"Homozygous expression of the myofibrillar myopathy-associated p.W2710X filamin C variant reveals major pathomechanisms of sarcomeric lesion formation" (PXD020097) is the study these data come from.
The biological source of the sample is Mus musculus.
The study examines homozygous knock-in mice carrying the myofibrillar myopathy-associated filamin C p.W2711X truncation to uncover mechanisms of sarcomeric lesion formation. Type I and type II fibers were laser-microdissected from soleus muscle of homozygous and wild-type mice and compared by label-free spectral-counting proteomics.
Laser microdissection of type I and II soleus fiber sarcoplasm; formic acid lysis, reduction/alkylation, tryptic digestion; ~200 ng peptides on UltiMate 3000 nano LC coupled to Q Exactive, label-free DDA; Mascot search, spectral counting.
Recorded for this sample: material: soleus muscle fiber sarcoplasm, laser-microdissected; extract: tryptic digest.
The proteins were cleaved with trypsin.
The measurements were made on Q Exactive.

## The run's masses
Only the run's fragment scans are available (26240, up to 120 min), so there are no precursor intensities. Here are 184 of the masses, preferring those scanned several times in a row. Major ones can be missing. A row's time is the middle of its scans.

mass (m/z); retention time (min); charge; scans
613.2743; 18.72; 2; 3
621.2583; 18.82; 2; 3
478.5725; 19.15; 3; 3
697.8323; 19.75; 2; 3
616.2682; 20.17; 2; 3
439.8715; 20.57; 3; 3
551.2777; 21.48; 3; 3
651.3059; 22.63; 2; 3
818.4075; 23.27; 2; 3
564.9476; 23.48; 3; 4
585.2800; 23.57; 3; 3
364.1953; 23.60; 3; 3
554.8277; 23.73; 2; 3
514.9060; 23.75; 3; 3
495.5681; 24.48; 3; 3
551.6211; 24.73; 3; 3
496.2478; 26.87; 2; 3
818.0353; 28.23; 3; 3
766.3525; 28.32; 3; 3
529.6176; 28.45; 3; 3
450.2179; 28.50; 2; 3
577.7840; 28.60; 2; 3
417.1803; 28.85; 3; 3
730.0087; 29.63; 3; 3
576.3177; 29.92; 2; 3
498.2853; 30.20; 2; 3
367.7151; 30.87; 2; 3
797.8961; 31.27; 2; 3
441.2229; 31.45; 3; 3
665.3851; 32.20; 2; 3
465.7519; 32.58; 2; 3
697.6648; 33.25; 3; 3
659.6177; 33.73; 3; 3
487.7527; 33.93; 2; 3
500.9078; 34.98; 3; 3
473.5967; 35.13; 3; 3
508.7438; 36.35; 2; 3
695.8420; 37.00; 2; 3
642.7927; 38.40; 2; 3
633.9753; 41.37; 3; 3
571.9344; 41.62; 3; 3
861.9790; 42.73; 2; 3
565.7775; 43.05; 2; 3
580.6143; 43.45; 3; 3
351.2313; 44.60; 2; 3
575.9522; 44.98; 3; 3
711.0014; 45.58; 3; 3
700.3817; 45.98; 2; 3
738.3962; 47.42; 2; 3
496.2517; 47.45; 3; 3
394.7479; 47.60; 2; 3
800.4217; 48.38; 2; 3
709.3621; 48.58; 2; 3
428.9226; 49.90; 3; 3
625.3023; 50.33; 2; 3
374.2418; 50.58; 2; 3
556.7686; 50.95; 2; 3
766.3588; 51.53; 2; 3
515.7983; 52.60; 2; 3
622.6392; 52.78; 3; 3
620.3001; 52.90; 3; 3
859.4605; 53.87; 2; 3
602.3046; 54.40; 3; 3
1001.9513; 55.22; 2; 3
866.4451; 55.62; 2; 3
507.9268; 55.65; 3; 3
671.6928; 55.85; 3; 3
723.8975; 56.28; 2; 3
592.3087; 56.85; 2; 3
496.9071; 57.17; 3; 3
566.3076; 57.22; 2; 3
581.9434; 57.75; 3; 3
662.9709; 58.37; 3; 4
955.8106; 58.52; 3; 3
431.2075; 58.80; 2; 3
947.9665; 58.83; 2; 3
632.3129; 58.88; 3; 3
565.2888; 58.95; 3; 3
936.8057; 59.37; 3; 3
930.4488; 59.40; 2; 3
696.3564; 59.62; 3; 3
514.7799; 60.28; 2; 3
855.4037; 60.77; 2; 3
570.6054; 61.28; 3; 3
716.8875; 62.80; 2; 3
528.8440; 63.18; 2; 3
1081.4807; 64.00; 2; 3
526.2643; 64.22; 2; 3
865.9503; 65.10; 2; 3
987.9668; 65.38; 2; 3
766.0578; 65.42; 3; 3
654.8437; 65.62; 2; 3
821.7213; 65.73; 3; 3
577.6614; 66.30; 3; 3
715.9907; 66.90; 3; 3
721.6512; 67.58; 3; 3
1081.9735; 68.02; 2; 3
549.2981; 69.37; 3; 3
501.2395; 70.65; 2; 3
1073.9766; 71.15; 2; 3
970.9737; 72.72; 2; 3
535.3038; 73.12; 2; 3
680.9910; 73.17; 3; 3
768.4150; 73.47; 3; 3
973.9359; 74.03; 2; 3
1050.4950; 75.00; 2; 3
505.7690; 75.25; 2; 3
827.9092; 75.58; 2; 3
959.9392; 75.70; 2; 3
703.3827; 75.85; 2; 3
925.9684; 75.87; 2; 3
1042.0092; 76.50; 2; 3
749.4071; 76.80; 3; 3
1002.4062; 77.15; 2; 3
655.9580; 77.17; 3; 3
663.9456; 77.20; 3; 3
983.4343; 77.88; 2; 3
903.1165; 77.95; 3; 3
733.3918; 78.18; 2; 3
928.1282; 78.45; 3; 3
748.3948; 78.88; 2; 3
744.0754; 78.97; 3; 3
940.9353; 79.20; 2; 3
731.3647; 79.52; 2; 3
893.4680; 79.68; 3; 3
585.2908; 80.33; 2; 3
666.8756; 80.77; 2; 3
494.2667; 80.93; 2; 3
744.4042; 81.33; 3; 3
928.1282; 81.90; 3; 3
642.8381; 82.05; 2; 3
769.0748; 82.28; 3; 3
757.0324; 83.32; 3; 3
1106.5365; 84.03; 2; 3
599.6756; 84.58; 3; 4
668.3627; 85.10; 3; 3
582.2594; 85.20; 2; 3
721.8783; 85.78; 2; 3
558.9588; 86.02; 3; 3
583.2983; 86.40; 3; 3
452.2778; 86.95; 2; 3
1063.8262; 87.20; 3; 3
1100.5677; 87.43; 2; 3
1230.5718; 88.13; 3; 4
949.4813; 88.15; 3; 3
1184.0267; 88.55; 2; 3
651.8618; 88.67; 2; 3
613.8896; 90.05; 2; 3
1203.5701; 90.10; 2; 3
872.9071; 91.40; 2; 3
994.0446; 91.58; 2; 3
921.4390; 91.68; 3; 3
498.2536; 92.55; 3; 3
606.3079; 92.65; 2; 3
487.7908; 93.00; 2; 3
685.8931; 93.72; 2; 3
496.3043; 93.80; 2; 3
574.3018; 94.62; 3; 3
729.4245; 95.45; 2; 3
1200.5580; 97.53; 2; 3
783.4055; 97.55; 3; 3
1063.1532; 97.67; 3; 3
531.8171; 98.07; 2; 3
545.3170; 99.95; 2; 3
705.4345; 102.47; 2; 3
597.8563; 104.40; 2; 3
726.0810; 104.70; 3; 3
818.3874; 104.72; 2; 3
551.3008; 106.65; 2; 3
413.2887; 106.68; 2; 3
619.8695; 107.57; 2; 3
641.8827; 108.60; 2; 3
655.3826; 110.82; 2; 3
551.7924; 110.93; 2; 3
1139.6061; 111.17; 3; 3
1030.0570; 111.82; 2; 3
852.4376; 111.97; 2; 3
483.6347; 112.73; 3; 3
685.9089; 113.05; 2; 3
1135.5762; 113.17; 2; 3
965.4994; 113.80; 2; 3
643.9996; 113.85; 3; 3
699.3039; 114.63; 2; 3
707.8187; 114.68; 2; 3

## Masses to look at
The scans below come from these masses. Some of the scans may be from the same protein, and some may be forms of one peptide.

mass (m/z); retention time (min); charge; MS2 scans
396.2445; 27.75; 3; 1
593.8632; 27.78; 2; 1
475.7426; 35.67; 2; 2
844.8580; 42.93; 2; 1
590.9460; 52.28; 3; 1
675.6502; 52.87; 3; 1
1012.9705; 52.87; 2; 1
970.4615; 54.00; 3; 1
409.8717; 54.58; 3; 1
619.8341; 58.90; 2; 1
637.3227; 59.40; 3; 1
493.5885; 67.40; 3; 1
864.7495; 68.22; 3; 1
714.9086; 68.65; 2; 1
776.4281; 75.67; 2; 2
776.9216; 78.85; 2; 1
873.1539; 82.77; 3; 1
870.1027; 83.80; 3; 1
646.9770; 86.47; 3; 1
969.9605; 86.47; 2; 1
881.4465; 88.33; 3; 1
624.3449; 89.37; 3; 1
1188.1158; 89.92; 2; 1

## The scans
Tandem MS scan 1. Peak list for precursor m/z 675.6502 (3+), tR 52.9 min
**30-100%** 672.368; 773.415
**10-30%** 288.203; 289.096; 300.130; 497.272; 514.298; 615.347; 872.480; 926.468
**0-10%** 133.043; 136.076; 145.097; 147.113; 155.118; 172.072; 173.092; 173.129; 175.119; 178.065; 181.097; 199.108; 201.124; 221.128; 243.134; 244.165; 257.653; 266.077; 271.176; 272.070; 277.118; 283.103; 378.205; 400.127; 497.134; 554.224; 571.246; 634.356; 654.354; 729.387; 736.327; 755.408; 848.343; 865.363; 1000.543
Candidates, best first:
#1 NGQSTTFEC(cam)QVTGTPEIR (near certain, 99%)
Protein: Titin (Ttn, A2ASS6)
Explained peaks: 773.415 [y7]; 672.368 [y6]; 514.298 [y4]; 872.480 [y8]; 288.203 [y2]; 289.096 [int C(cam)Q]; 300.130 [b3]; 615.347 [y5]; 497.272 [y4-NH3]; 755.408 [y7-H2O]; 654.354 [y6-H2O]; 175.119 [y1]; 172.072 [b2]; 133.043 [imm(C(cam))]; 173.129 [int VT-CO]; 257.653 [y4²⁺]; 283.103 [b3-NH3]; 571.246 [b6-H2O]; 1000.543 [y9]; 277.118 [int FE]; 848.343 [b8-NH3]; 865.363 [b8]; 201.124 [int VT]; 181.097 [int TP-H2O]; 736.327 [b7]; 378.205 [y7-H2O²⁺]; 271.176 [y2-NH3]; 243.134 [int EI]; 199.108 [int TP]

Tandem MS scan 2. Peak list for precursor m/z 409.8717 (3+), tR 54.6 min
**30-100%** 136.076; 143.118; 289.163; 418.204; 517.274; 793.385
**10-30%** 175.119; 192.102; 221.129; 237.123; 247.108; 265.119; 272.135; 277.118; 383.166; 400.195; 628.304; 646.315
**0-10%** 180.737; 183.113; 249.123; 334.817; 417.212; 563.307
Candidates, best first:
#1 GLYTFEVENR (near certain, 99%)
Protein: Titin (Ttn, A2ASS6)
Explained peaks: 418.204 [y3]; 517.274 [y4]; 136.076 [imm(Y)]; 289.163 [y2]; 143.118 [a2]; 793.385 [y6]; 175.119 [y1]; 628.304 [y5-H2O]; 265.119 [int YT]; 247.108 [int YT-H2O]; 646.315 [y5]; 237.123 [int YT-CO]; 272.135 [y2-NH3]; 277.118 [int FE]; 400.195 [y3-H2O]; 221.129 [int TF-CO]; 417.212 [b4-H2O]; 249.123 [int TF]

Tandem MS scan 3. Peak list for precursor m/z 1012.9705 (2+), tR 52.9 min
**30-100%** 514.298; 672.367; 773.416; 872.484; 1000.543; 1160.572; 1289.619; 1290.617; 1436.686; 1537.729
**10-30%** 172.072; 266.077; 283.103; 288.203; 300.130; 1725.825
The same neutral mass as scan 1, at another charge and at about the same time. The peaks in common include that scan's b2, b3, y2, y4, y6, y7, y8 and y9.
Candidates, best first:
#1 NGQSTTFEC(cam)QVTGTPEIR (near certain, 99%)
Protein: Titin (Ttn, A2ASS6)
Explained peaks: 514.298 [y4]; 773.416 [y7]; 1160.572 [y10]; 1290.617 [y11+i]; 1436.686 [y12]; 1537.729 [y13]; 672.367 [y6]; 1289.619 [y11]; 1000.543 [y9]; 872.484 [y8]; 288.203 [y2]; 300.130 [b3]; 1725.825 [y15]; 283.103 [b3-NH3]; 172.072 [b2]

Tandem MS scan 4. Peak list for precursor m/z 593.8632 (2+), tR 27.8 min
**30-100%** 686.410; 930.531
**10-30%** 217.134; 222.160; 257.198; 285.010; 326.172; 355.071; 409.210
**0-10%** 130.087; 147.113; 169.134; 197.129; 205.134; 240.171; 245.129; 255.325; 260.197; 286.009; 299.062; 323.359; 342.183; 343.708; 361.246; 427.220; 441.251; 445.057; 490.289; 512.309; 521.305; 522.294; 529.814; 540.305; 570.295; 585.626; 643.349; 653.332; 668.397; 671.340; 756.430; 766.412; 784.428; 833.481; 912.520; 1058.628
Candidates, best first:
#1 KKPFPVETLK (near certain, 99%)
Protein: Titin (Ttn, A2ASS6)
Explained peaks: 930.531 [y8]; 686.410 [y6]; 217.134 [int PF-CO]; 326.172 [int PVE]; 257.198 [b2]; 245.129 [int PF]; 529.814 [y9²⁺]; 570.295 [int PFPVE]; 427.220 [int PVET]; 833.481 [y7]; 361.246 [y3]; 912.520 [y8-H2O]; 490.289 [y4]; 197.129 [int PV]; 169.134 [int PV-CO]; 671.340 [int PFPVET]; 240.171 [b2-NH3]; 147.113 [y1]; 343.708 [y6²⁺]; 540.305 [int PVETL]; 668.397 [y6-H2O]; 521.305 [y9-NH3²⁺]; 1058.628 [y9]; 441.251 [int PFPV]; 130.087 [y1-NH3]; 342.183 [int PFP]; 260.197 [y2]

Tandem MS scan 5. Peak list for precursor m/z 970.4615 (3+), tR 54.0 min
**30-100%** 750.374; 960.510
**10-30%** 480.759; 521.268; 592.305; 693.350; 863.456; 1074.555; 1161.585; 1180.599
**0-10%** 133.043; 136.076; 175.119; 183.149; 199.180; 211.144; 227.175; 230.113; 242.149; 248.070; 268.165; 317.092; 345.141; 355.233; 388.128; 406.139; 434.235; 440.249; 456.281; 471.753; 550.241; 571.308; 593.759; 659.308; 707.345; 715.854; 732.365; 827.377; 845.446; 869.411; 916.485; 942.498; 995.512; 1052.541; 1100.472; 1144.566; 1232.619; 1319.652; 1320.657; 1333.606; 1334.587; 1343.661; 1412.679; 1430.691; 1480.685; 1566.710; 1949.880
Candidates, best first:
#1 ILQTDLSHSGQYSC(cam)SASNPLGTASSTAR (near certain, 99%)
Protein: Titin (Ttn, A2ASS6)
Explained peaks: 960.510 [y10]; 750.374 [y8]; 1161.585 [y12]; 1074.555 [y11]; 863.456 [y9]; 693.350 [y7]; 592.305 [y6]; 480.759 [y10²⁺]; 521.268 [y5]; 1180.599 [b11]; 199.180 [a2]; 1232.619 [y13]; 1343.661 [b12]; 942.498 [y10-H2O]; 434.235 [y4]; 227.175 [b2]; 1320.657 [y14+i]; 1319.652 [y14]; 136.076 [imm(Y)]; 183.149 [int PL-CO]; 1430.691 [b13]; 1144.566 [y12-NH3]; 471.753 [y10-H2O²⁺]; 1949.880 [b18]; 175.119 [y1]; 1412.679 [b13-H2O]; 230.113 [int QT]; 355.233 [b3]; 995.512 [b9]; 1566.710 [y16]; 732.365 [y8-H2O]; 456.281 [b4]; 715.854 [b13²⁺]; 268.165 [int PLG]; 1052.541 [b10]; 571.308 [b5]; 406.139 [int SC(cam)SA]; 845.446 [y9-H2O]; 242.149 [int LQ]; 248.070 [int SC(cam)]; 211.144 [int PL]; 345.141 [int QTD]; 440.249 [int PLGTA]; 133.043 [imm(C(cam))]

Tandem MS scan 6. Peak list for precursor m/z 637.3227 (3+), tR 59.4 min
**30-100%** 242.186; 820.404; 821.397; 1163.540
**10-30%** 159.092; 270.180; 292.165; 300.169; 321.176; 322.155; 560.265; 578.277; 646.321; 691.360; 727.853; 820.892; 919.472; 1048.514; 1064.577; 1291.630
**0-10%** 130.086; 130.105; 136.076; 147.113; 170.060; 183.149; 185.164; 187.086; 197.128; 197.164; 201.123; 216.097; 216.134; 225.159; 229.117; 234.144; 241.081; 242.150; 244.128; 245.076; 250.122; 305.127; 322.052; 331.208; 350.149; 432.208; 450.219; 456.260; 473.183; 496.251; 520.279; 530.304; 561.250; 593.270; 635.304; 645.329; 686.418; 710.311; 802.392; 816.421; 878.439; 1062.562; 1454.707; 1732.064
Candidates, best first:
#1 (cam)-VLWYKDEVEIQESSK (likely, 70%)
#2 something unlisted (long shot, 30%)
Protein: Titin (Ttn, A2ASS6), if the peptide is right
Explained peaks: 242.186 [a2]; 1163.540 [y10]; 820.404 [y7]; 821.397 [y13²⁺+i]; 691.360 [y6]; 322.155 [int WY-CO]; 1291.630 [y11]; 578.277 [y5]; 646.321 [y11²⁺]; 919.472 [y8]; 820.892 [y13²⁺]; 270.180 [b2]; 321.176 [y3]; 159.092 [imm(W)]; 727.853 [y12²⁺]; 300.169 [int LW]; 560.265 [y5-H2O]; 1048.514 [y9]; 292.165 [int YK]; 432.208 [y4-H2O]; 450.219 [y4]; 802.392 [y7-H2O]; 561.250 [y5-NH3]; 147.113 [y1]; 136.076 [imm(Y)]; 593.270 [int WYKD]; 1454.707 [y12]; 350.149 [int WY]; 201.123 [int EV-CO]; 245.076 [int DE]; 456.260 [b3]; 244.128 [int KD]; 216.134 [y2-H2O]; 234.144 [y2]; 496.251 [b7²⁺]; 473.183 [int DEVE]; 130.086 [y1-NH3]; 242.150 [int IQ]; 229.117 [int EV]

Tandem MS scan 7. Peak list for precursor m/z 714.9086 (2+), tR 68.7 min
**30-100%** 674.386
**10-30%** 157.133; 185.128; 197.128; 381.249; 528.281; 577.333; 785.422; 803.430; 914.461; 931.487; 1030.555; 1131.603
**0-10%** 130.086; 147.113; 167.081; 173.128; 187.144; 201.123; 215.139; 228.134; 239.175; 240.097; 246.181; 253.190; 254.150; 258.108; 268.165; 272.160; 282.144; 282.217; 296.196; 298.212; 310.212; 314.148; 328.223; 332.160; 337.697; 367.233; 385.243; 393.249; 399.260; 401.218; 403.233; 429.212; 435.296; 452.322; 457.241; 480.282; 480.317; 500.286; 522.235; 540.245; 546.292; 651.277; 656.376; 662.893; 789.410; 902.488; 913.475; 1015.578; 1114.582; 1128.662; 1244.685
Candidates, best first:
#1 ALLTVQEPPSFVK (near certain, 99%)
Protein: Titin (Ttn, A2ASS6)
Explained peaks: 674.386 [y6]; 157.133 [a2]; 914.461 [y8-NH3]; 185.128 [b2]; 1131.603 [y10]; 381.249 [b4-H2O]; 1030.555 [y9]; 931.487 [y8]; 803.430 [y7]; 785.422 [y7-H2O]; 577.333 [y5]; 197.128 [int LT-H2O]; 528.281 [int PPSFV]; 298.212 [b3]; 913.475 [y8-H2O]; 215.139 [int LT]; 399.260 [b4]; 656.376 [y6-H2O]; 429.212 [int PPSF]; 173.128 [int TV-CO]; 310.212 [int LLT-H2O]; 457.241 [y8-H2O²⁺]; 480.317 [b5-H2O]; 1244.685 [y11]; 258.108 [int QE]; 201.123 [int TV]; 282.144 [int PPS]; 393.249 [y3]; 187.144 [int LT-CO]; 332.160 [int PSF]; 228.134 [int VQ]; 147.113 [y1]; 480.282 [y4]; 246.181 [y2]; 1114.582 [y10-NH3]; 240.097 [int QE-H2O]; 314.148 [int PSF-H2O]; 328.223 [int LLT]; 337.697 [y6²⁺]; 130.086 [y1-NH3]

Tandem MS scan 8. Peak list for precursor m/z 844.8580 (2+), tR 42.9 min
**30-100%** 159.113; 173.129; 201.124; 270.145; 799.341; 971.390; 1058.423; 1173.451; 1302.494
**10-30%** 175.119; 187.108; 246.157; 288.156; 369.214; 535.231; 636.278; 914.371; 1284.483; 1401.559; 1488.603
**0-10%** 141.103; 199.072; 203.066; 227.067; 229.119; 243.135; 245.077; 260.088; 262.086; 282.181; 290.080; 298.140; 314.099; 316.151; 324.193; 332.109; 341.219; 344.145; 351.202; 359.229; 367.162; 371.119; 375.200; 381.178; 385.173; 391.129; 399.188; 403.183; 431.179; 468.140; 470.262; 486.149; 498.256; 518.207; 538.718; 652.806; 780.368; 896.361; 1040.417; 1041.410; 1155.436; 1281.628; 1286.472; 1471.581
Candidates, best first:
#1 SLSVEDSGDYTC(cam)EAR (near certain, 99%)
Protein: Titin (Ttn, A2ASS6)
Explained peaks: 1302.494 [y11]; 1173.451 [y10]; 1058.423 [y9]; 799.341 [y6]; 173.129 [a2]; 270.145 [b3-H2O]; 971.390 [y8]; 201.124 [b2]; 159.113 [int SV-CO]; 288.156 [b3]; 1284.483 [y11-H2O]; 636.278 [y5]; 1488.603 [y13]; 914.371 [y7]; 1401.559 [y12]; 246.157 [y2]; 369.214 [b4-H2O]; 535.231 [y4]; 187.108 [int SV]; 175.119 [y1]; 316.151 [int SVE]; 375.200 [y3]; 1155.436 [y10-H2O]; 229.119 [int VE]; 431.179 [int SVED]; 518.207 [y4-NH3]; 245.077 [int ED]; 1040.417 [y9-H2O]; 344.145 [int VED]; 498.256 [b5-H2O]; 227.067 [int ED-H2O]; 260.088 [int DSG]; 314.099 [int EDS-H2O]; 896.361 [y7-H2O]; 391.129 [int TC(cam)E]; 290.080 [int C(cam)E]; 298.140 [int SVE-H2O]; 203.066 [int DS]; 262.086 [int TC(cam)]; 332.109 [int EDS]

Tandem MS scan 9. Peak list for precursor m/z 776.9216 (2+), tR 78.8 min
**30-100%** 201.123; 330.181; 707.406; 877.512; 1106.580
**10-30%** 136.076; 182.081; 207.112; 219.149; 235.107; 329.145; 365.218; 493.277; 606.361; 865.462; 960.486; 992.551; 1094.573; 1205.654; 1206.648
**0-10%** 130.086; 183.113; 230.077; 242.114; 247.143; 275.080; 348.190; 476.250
Candidates, best first:
#1 ISFVNN(deam)VATLQFAK (very likely, 95%)
#2 ISFVN(deam)NVATLQFAK (long shot, 5%)
Too few site-determining ions to place the modification firmly.
Protein: Titin (Ttn, A2ASS6)
Explained peaks, taking the likeliest candidate: 1106.580 [y10]; 330.181 [b3-H2O]; 201.123 [b2]; 877.512 [y8]; 707.406 [y6]; 219.149 [int FV-CO]; 606.361 [y5]; 235.107 [int SF]; 1206.648 [y11+i]; 329.145 [int VNN(deam)]; 1205.654 [y11]; 207.112 [int SF-CO]; 493.277 [y4]; 365.218 [y3]; 992.551 [y9]; 348.190 [b3]; 476.250 [y4-NH3]; 230.077 [int NN(deam)]; 183.113 [b2-H2O]; 247.143 [int FV]; 130.086 [y1-NH3]

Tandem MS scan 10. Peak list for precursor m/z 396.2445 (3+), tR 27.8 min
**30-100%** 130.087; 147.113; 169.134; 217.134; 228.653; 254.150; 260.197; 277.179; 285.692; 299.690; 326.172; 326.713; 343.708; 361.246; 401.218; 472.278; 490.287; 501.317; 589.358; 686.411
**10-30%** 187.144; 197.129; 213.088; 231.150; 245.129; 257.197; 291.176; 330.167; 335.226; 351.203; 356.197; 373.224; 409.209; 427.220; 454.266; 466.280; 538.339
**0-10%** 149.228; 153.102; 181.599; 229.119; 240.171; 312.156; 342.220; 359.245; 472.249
Same neutral mass as scan 4, in a different charge state and at about the same time. Recurring here: that scan's b2, y1, y2, y3, y4, y6 and y6²⁺.
Candidates, best first:
#1 KKPFPVETLK (near certain, 99%)
Protein: Titin (Ttn, A2ASS6)
Explained peaks: 589.358 [y5]; 490.287 [y4]; 147.113 [y1]; 472.278 [y4-H2O]; 361.246 [y3]; 686.411 [y6]; 217.134 [int PF-CO]; 343.708 [y6²⁺]; 169.134 [int PV-CO]; 130.087 [y1-NH3]; 260.197 [y2]; 326.172 [int PVE]; 299.690 [b5²⁺]; 501.317 [b4]; 427.220 [int PVET]; 291.176 [b5-NH3²⁺]; 245.129 [int PF]; 257.197 [b2]; 373.224 [int KPF]; 197.129 [int PV]; 330.167 [int VET]; 312.156 [int VET-H2O]; 240.171 [b2-NH3]; 229.119 [int VE]

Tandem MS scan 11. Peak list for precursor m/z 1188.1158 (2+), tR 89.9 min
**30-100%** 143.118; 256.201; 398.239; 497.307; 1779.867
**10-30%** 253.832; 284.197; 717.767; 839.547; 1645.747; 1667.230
Candidates, best first:
#1 (cam)-IINVVPGDSGVYSFEVQNPVGK (toss-up, 40%)
#2 something unlisted (toss-up, 60%)
Protein: Titin (Ttn, A2ASS6), if the peptide is right
Explained peaks: 398.239 [b3]; 497.307 [b4]; 1779.867 [y17]; 256.201 [a2]; 143.118 [a1]; 284.197 [b2]

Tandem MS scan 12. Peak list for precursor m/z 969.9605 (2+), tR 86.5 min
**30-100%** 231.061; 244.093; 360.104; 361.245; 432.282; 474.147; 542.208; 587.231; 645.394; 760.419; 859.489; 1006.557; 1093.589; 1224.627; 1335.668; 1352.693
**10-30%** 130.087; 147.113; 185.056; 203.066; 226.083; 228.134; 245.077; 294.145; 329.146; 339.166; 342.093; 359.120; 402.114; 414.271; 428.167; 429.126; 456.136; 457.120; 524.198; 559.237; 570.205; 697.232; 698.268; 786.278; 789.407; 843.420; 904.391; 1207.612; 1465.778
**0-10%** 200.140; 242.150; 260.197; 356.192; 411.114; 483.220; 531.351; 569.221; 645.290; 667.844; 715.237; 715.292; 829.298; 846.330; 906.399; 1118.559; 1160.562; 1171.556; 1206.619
Candidates, best first:
#1 DDENLQMSFVDNVATLK (near certain, 99%)
Protein: Titin (Ttn, A2ASS6)
Explained peaks: 1093.589 [y10]; 1224.627 [y11]; 587.231 [b5]; 474.147 [b4]; 432.282 [y4]; 1006.557 [y9]; 859.489 [y8]; 760.419 [y7]; 360.104 [b3]; 1352.693 [y12]; 231.061 [b2]; 645.394 [y6]; 1335.668 [y12-NH3]; 361.245 [y3]; 244.093 [int EN]; 698.268 [b6-NH3]; 245.077 [int DE]; 342.093 [b3-H2O]; 457.120 [b4-NH3]; 570.205 [b5-NH3]; 203.066 [a2]; 147.113 [y1]; 559.237 [a5]; 226.083 [int EN-H2O]; 1465.778 [y13]; 359.120 [int DEN]; 414.271 [y4-H2O]; 456.136 [b4-H2O]; 1207.612 [y11-NH3]; 228.134 [int NL]; 130.087 [y1-NH3]; 329.146 [int VDN]; 829.298 [b7-NH3]; 200.140 [int NL-CO]; 242.150 [int LQ]; 1206.619 [y11-H2O]; 667.844 [y12-H2O²⁺]; 260.197 [y2]; 846.330 [b7]; 569.221 [b5-H2O]; 356.192 [int NLQ]; 531.351 [y5]; 715.292 [b6]

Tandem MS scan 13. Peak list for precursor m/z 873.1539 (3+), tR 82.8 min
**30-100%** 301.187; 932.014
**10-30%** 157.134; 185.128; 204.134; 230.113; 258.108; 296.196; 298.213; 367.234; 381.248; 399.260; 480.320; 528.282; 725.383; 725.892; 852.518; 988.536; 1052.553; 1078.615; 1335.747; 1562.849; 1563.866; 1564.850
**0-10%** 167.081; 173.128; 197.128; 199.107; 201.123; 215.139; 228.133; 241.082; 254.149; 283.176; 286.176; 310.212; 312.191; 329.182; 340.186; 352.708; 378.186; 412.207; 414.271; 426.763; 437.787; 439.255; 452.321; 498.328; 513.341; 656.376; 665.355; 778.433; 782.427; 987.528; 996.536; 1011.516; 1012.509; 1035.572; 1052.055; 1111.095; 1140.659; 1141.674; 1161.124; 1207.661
Against scan 7, this peptide measures about 1188.64 Da heavier. The peaks in common include that scan's b2, b3 and b4. Moved by the same mass: that scan's y1 to 1335.747 (y12 here).
Candidates, best first:
#1 ALLTVQEPPSFVKEPEPLEVLPGK (near certain, 99%)
Protein: Titin (Ttn, A2ASS6)
Explained peaks: 301.187 [y3]; 185.128 [b2]; 157.134 [a2]; 1078.615 [y10]; 381.248 [b4-H2O]; 480.320 [b5-H2O]; 1563.866 [y14-H2O]; 399.260 [b4]; 204.134 [y2]; 367.234 [int VLPG]; 852.518 [y8]; 258.108 [int QE]; 1564.850 [y14-NH3]; 528.282 [int PPSFV]; 988.536 [b18²⁺]; 298.213 [b3]; 1335.747 [y12]; 1052.553 [y19-NH3²⁺+i]; 230.113 [int QE-CO]; 340.186 [int EPL]; 665.355 [int PEPLEV]; 656.376 [int PPSFVK]; 439.255 [int PLEV]; 1207.661 [y11]; 414.271 [y4]; 215.139 [int LT]; 1052.055 [y19-NH3²⁺]; 996.536 [y18²⁺]; 513.341 [y5]; 197.128 [int LT-H2O]; 201.123 [int TV]; 173.128 [int TV-CO]; 228.133 [int VQ]; 329.182 [int TVQ]; 310.212 [int VLP]; 498.328 [b5]; 987.528 [y18-H2O²⁺]; 283.176 [y3-H2O]; 426.763 [y8²⁺]

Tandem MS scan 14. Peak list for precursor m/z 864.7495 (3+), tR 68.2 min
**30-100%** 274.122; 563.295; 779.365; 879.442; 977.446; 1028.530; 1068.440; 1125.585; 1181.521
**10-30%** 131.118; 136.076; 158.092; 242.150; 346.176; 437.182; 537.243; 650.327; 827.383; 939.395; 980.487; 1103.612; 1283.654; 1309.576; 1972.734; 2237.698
Candidates, best first:
#1 GADVH(cam)LEC(cam)ELQGTPPFQVSWHK (long shot, 15%)
#2 (cam)-GADVHLEC(cam)ELQGTPPFQVSWHK (long shot, 15%)
#3 something unlisted (likely, 70%)
Too few site-determining ions to place the modification firmly.
Protein: Titin (Ttn, A2ASS6), if the peptide is right
Explained peaks, taking the likeliest candidate: 1068.440 [b9]; 1125.585 [y9]; 563.295 [y9²⁺]; 1028.530 [y8]; 1181.521 [b10]; 779.365 [b7]; 650.327 [b6]; 537.243 [b5]; 939.395 [b8]; 1283.654 [y11]; 1309.576 [b11]; 242.150 [int LQ]

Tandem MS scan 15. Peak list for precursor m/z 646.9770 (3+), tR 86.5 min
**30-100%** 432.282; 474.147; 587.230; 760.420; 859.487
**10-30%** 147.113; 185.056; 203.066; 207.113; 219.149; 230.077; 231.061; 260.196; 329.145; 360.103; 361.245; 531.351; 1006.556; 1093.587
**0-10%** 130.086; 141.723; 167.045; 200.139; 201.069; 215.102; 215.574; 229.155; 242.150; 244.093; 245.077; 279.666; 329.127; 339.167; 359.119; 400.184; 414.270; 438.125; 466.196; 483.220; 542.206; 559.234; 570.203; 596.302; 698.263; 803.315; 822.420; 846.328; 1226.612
The same neutral mass as scan 12, at another charge and at about the same time. Recurring here: scan 12's y2, y3, y4, y5, y7, y8, y9 and y10.
Candidates, best first:
#1 DDENLQMSFVDNVATLK (near certain, 99%)
Protein: Titin (Ttn, A2ASS6)
Explained peaks: 760.420 [y7]; 859.487 [y8]; 587.230 [b5]; 474.147 [b4]; 432.282 [y4]; 231.061 [b2]; 1093.587 [y10]; 1006.556 [y9]; 361.245 [y3]; 360.103 [b3]; 230.077 [int DN]; 531.351 [y5]; 329.145 [int VDN]; 260.196 [y2]; 203.066 [a2]; 147.113 [y1]; 846.328 [b7]; 698.263 [b6-NH3]; 559.234 [a5]; 244.093 [int EN]; 414.270 [y4-H2O]; 400.184 [int DNVA]; 570.203 [b5-NH3]; 359.119 [int DEN]; 215.102 [int VD]; 245.077 [int DE]; 242.150 [int LQ]; 130.086 [y1-NH3]

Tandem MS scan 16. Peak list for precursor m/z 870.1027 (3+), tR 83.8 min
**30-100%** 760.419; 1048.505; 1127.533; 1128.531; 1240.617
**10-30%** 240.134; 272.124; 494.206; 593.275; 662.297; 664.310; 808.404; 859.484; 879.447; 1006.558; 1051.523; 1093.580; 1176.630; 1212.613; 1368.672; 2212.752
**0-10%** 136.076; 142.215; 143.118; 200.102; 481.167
Compared with scan 15, this peptide measures about 669.38 Da heavier. The peaks in common include scan 15's y7, y8, y9 and y10.
Candidates, best first:
#1 DGVLLRDDENLQM(ox)SFVDNVATLK (very likely, 90%)
Protein: Titin (Ttn, A2ASS6)
Explained peaks: 1240.617 [b11]; 1128.531 [b10+i]; 1127.533 [b10]; 760.419 [y7]; 859.484 [y8]; 1212.613 [a11]; 1006.558 [y9]; 1368.672 [b12]; 1176.630 [y11-CH4SO]; 1093.580 [y10]; 272.124 [b3]

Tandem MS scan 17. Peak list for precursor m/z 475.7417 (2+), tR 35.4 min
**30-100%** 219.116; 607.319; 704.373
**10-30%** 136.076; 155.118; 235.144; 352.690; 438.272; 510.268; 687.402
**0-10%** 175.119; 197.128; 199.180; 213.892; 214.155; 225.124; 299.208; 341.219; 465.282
Candidates, best first:
#1 M(ox)VPPSFTR (near certain, 99%)
Protein: Titin (Ttn, A2ASS6)
Explained peaks: 704.373 [y6]; 219.116 [a2]; 607.319 [y5]; 352.690 [y6²⁺]; 510.268 [y4]; 197.128 [int VP]; 175.119 [y1]

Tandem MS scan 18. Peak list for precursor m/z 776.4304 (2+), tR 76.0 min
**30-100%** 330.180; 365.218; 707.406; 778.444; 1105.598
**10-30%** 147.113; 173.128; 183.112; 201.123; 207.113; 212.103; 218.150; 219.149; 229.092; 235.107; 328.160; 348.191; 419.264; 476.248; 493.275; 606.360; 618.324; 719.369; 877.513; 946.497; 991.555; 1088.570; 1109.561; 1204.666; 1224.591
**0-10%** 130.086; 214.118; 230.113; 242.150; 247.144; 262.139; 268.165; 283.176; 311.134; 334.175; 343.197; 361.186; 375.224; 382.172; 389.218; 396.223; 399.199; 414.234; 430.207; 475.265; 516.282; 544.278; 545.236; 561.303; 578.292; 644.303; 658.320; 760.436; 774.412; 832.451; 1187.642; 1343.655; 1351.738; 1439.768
Against scan 9, this peptide measures about 0.98 Da lighter. The peaks in common include scan 9's b2, b3, y3, y4, y5, y6 and y8. Moved by the same mass: that scan's y9 to 991.555, y10 to 1105.598, y11 to 1204.666.
Candidates, best first:
#1 ISFVNNVATLQFAK (near certain, 99%)
Protein: Titin (Ttn, A2ASS6)
Explained peaks: 778.444 [y7]; 1105.598 [y10]; 330.180 [b3-H2O]; 707.406 [y6]; 365.218 [y3]; 877.513 [y8]; 991.555 [y9]; 606.360 [y5]; 1204.666 [y11]; 493.275 [y4]; 219.149 [int FV-CO]; 207.113 [int SF-CO]; 328.160 [int VNN]; 348.191 [b3]; 476.248 [y4-NH3]; 229.092 [int NN]; 173.128 [a2]; 201.123 [b2]; 183.112 [b2-H2O]; 946.497 [b9]; 235.107 [int SF]; 218.150 [y2]; 1088.570 [y10-NH3]; 147.113 [y1]; 561.303 [b5]; 475.265 [y4-H2O]; 658.320 [b6-NH3]; 214.118 [int VN]; 399.199 [int NNVA]; 1187.642 [b11]; 361.186 [int FVN]; 242.150 [int LQ]; 130.086 [y1-NH3]; 1351.738 [y12]; 544.278 [b5-NH3]; 774.412 [b7]; 414.234 [int ATLQ]; 247.144 [int FV]; 334.175 [int SFV]; 389.218 [int LQF]; 760.436 [y7-H2O]; 343.197 [int TLQ]

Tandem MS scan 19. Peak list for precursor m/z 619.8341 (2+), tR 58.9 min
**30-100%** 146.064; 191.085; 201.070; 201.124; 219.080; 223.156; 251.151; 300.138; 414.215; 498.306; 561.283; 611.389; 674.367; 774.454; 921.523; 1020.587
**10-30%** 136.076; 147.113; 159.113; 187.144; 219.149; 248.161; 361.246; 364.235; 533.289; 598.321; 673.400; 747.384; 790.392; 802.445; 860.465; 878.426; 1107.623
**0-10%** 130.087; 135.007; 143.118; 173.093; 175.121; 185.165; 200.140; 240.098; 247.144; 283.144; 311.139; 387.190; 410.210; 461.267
Candidates, best first:
#1 MSVFYLHITK (near certain, 99%)
Protein: Titin (Ttn, A2ASS6)
Explained peaks: 921.523 [y7]; 300.138 [b3-H2O]; 774.454 [y6]; 251.151 [int LH]; 498.306 [y4]; 561.283 [int FYLH]; 414.215 [int YLH]; 201.070 [b2-H2O]; 219.080 [b2]; 1020.587 [y8]; 191.085 [a2]; 611.389 [y5]; 223.156 [int LH-CO]; 1107.623 [y9]; 147.113 [y1]; 364.235 [int LHI]; 361.246 [y3]; 248.161 [y2]; 136.076 [imm(Y)]; 219.149 [int VF-CO]; 878.426 [b7]; 461.267 [y7²⁺]; 410.210 [int VFY]; 283.144 [int FY-CO]; 311.139 [int FY]; 247.144 [int VF]; 130.087 [y1-NH3]

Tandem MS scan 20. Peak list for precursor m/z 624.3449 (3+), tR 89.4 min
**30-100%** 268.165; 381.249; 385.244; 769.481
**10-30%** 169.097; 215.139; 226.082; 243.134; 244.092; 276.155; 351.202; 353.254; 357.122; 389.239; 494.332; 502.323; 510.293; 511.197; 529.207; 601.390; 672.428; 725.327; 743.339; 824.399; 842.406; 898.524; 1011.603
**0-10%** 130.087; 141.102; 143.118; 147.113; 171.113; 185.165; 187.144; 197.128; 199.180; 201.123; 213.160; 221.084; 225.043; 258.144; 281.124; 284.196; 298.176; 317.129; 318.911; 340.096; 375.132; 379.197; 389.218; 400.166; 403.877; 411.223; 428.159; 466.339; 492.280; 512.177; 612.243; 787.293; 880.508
Candidates, best first:
#1 ENMATLTVLEPAVIIEK (near certain, 99%)
Protein: Titin (Ttn, A2ASS6)
Explained peaks: 769.481 [y7]; 268.165 [int PAV]; 381.249 [int PAVI]; 385.244 [y7²⁺]; 169.097 [int PA]; 389.239 [y3]; 502.323 [y4]; 494.332 [int PAVII]; 1011.603 [y9]; 898.524 [y8]; 842.406 [b8-H2O]; 601.390 [y5]; 357.122 [b3-H2O]; 672.428 [y6]; 243.134 [int LE]; 529.207 [b5-H2O]; 226.082 [b2-H2O]; 244.092 [b2]; 215.139 [int TL]; 276.155 [y2]; 743.339 [b7-H2O]; 147.113 [y1]; 185.165 [int VL-CO]; 141.102 [int PA-CO]; 880.508 [y8-H2O]; 428.159 [b4-H2O]; 258.144 [y2-H2O]; 213.160 [int VL]; 187.144 [int TL-CO]; 143.118 [int AV-CO]; 171.113 [int AV]; 375.132 [b3]; 197.128 [int TL-H2O]; 411.223 [int LEPA]; 284.196 [int AVI]; 201.123 [int TV]; 317.129 [int NMA]; 130.087 [y1-NH3]

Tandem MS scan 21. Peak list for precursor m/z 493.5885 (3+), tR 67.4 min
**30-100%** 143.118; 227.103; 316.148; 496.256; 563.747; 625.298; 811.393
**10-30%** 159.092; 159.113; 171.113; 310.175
Candidates, best first:
#1 VAGTPELSVEWYK (very likely, 90%)
Protein: Titin (Ttn, A2ASS6)
Explained peaks: 811.393 [y6]; 227.103 [int PE]; 625.298 [y4]; 316.148 [int SVE]; 143.118 [a2]; 496.256 [y3]; 310.175 [y2]; 171.113 [b2]; 159.092 [imm(W)]

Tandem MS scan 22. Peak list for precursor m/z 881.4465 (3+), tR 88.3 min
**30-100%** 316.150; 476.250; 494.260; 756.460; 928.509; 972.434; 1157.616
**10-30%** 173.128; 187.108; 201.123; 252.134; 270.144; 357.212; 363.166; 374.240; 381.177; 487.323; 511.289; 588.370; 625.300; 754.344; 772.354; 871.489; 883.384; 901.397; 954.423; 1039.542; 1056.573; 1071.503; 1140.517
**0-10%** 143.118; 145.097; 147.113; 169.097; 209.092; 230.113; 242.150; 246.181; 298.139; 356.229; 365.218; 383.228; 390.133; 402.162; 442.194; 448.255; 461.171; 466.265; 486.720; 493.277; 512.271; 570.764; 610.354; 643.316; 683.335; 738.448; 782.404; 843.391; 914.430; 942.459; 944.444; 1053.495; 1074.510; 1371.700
Candidates, best first:
#1 EPATIMEEAVSIDVTQGDPATLQVK (near certain, 99%)
Protein: Titin (Ttn, A2ASS6)
Explained peaks: 756.460 [y7]; 928.509 [y9]; 972.434 [b9]; 316.150 [int SID]; 494.260 [b5-H2O]; 1157.616 [y11]; 381.177 [b4-H2O]; 1039.542 [y10-NH3]; 1140.517 [b11-H2O]; 1071.503 [b10]; 954.423 [b9-H2O]; 901.397 [b8]; 173.128 [int SI-CO]; 871.489 [y8]; 625.300 [b6-H2O]; 588.370 [y5]; 1056.573 [y10]; 487.323 [y4]; 374.240 [y3]; 754.344 [b7-H2O]; 883.384 [b8-H2O]; 201.123 [int SI]; 511.289 [int PATLQ]; 772.354 [b7]; 270.144 [a3]; 187.108 [int VS]; 357.212 [y3-NH3]; 610.354 [int PATLQV]; 246.181 [y2]; 230.113 [int TQ]; 356.229 [y3-H2O]; 383.228 [int PATI]; 169.097 [int PA]; 1053.495 [b10-H2O]; 643.316 [b6]; 461.171 [int MEEA]; 1371.700 [y13]; 782.404 [y22³⁺]; 402.162 [int TQGD]; 298.139 [b3]; 242.150 [int LQ]; 147.113 [y1]; 944.444 [a9]; 390.133 [int MEE]; 512.271 [b5]; 738.448 [y7-H2O]; 209.092 [b2-H2O]

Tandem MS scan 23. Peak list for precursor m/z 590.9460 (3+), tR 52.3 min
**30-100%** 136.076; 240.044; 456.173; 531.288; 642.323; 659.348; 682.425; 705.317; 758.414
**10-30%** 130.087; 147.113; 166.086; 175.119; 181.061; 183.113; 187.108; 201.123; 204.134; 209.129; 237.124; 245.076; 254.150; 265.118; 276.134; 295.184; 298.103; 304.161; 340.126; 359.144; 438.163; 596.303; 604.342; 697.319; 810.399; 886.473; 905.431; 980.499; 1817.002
Candidates, best first:
#1 EDAGTYTFQVQNNVGK (near certain, 99%)
Protein: Titin (Ttn, A2ASS6)
Explained peaks: 758.414 [y7]; 531.288 [y5]; 642.323 [y6-NH3]; 659.348 [y6]; 136.076 [imm(Y)]; 456.173 [b5-H2O]; 204.134 [y2]; 886.473 [y8]; 276.134 [int FQ]; 187.108 [y2-NH3]; 147.113 [y1]; 130.087 [y1-NH3]; 265.118 [int TY]; 298.103 [b3-H2O]; 237.124 [int TY-CO]; 245.076 [b2]; 209.129 [y4²⁺]

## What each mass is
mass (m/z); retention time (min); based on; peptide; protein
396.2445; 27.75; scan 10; KKPFPVETLK; Ttn
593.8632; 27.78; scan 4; KKPFPVETLK; Ttn
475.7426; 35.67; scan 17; M(ox)VPPSFTR; Ttn
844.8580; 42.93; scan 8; SLSVEDSGDYTC(cam)EAR; Ttn
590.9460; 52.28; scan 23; EDAGTYTFQVQNNVGK; Ttn
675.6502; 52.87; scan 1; NGQSTTFEC(cam)QVTGTPEIR; Ttn
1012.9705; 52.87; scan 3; NGQSTTFEC(cam)QVTGTPEIR; Ttn
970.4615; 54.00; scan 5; ILQTDLSHSGQYSC(cam)SASNPLGTASSTAR; Ttn
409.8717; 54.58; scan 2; GLYTFEVENR; Ttn
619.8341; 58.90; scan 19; MSVFYLHITK; Ttn
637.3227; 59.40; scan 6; (cam)-VLWYKDEVEIQESSK (uncertain); Ttn, if the peptide is right
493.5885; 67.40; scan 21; VAGTPELSVEWYK; Ttn
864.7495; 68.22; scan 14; GADVH(cam)LEC(cam)ELQGTPPFQVSWHK (only a guess); Ttn, if the peptide is right
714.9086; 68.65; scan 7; ALLTVQEPPSFVK; Ttn
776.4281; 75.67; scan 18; ISFVNNVATLQFAK; Ttn
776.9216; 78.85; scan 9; ISFVNN(deam)VATLQFAK (site uncertain); Ttn
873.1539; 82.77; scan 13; ALLTVQEPPSFVKEPEPLEVLPGK; Ttn
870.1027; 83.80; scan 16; DGVLLRDDENLQM(ox)SFVDNVATLK; Ttn
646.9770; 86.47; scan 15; DDENLQMSFVDNVATLK; Ttn
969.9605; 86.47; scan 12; DDENLQMSFVDNVATLK; Ttn
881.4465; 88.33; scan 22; EPATIMEEAVSIDVTQGDPATLQVK; Ttn
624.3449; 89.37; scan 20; ENMATLTVLEPAVIIEK; Ttn
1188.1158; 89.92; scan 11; (cam)-IINVVPGDSGVYSFEVQNPVGK (only a guess); Ttn, if the peptide is right

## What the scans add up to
- Scans 1, 2, 3, 4, 5, 7, 8, 9, 10, 12, 13, 15, 16, 17, 18, 19, 20, 21, 22 and 23: 16 peptides of Titin (Ttn, A2ASS6). These scans cover residues 5465-5489, 5763-5780, 5895-5904, 6547-6560, 6581-6597, 6615-6627, 6657-6672, 6685-6692, 6773-6796, 7099-7149, 7601-7610, 8255-8269 and 8291-8300 of its 35213 residues. Scans 6, 11 and 14 may belong here too.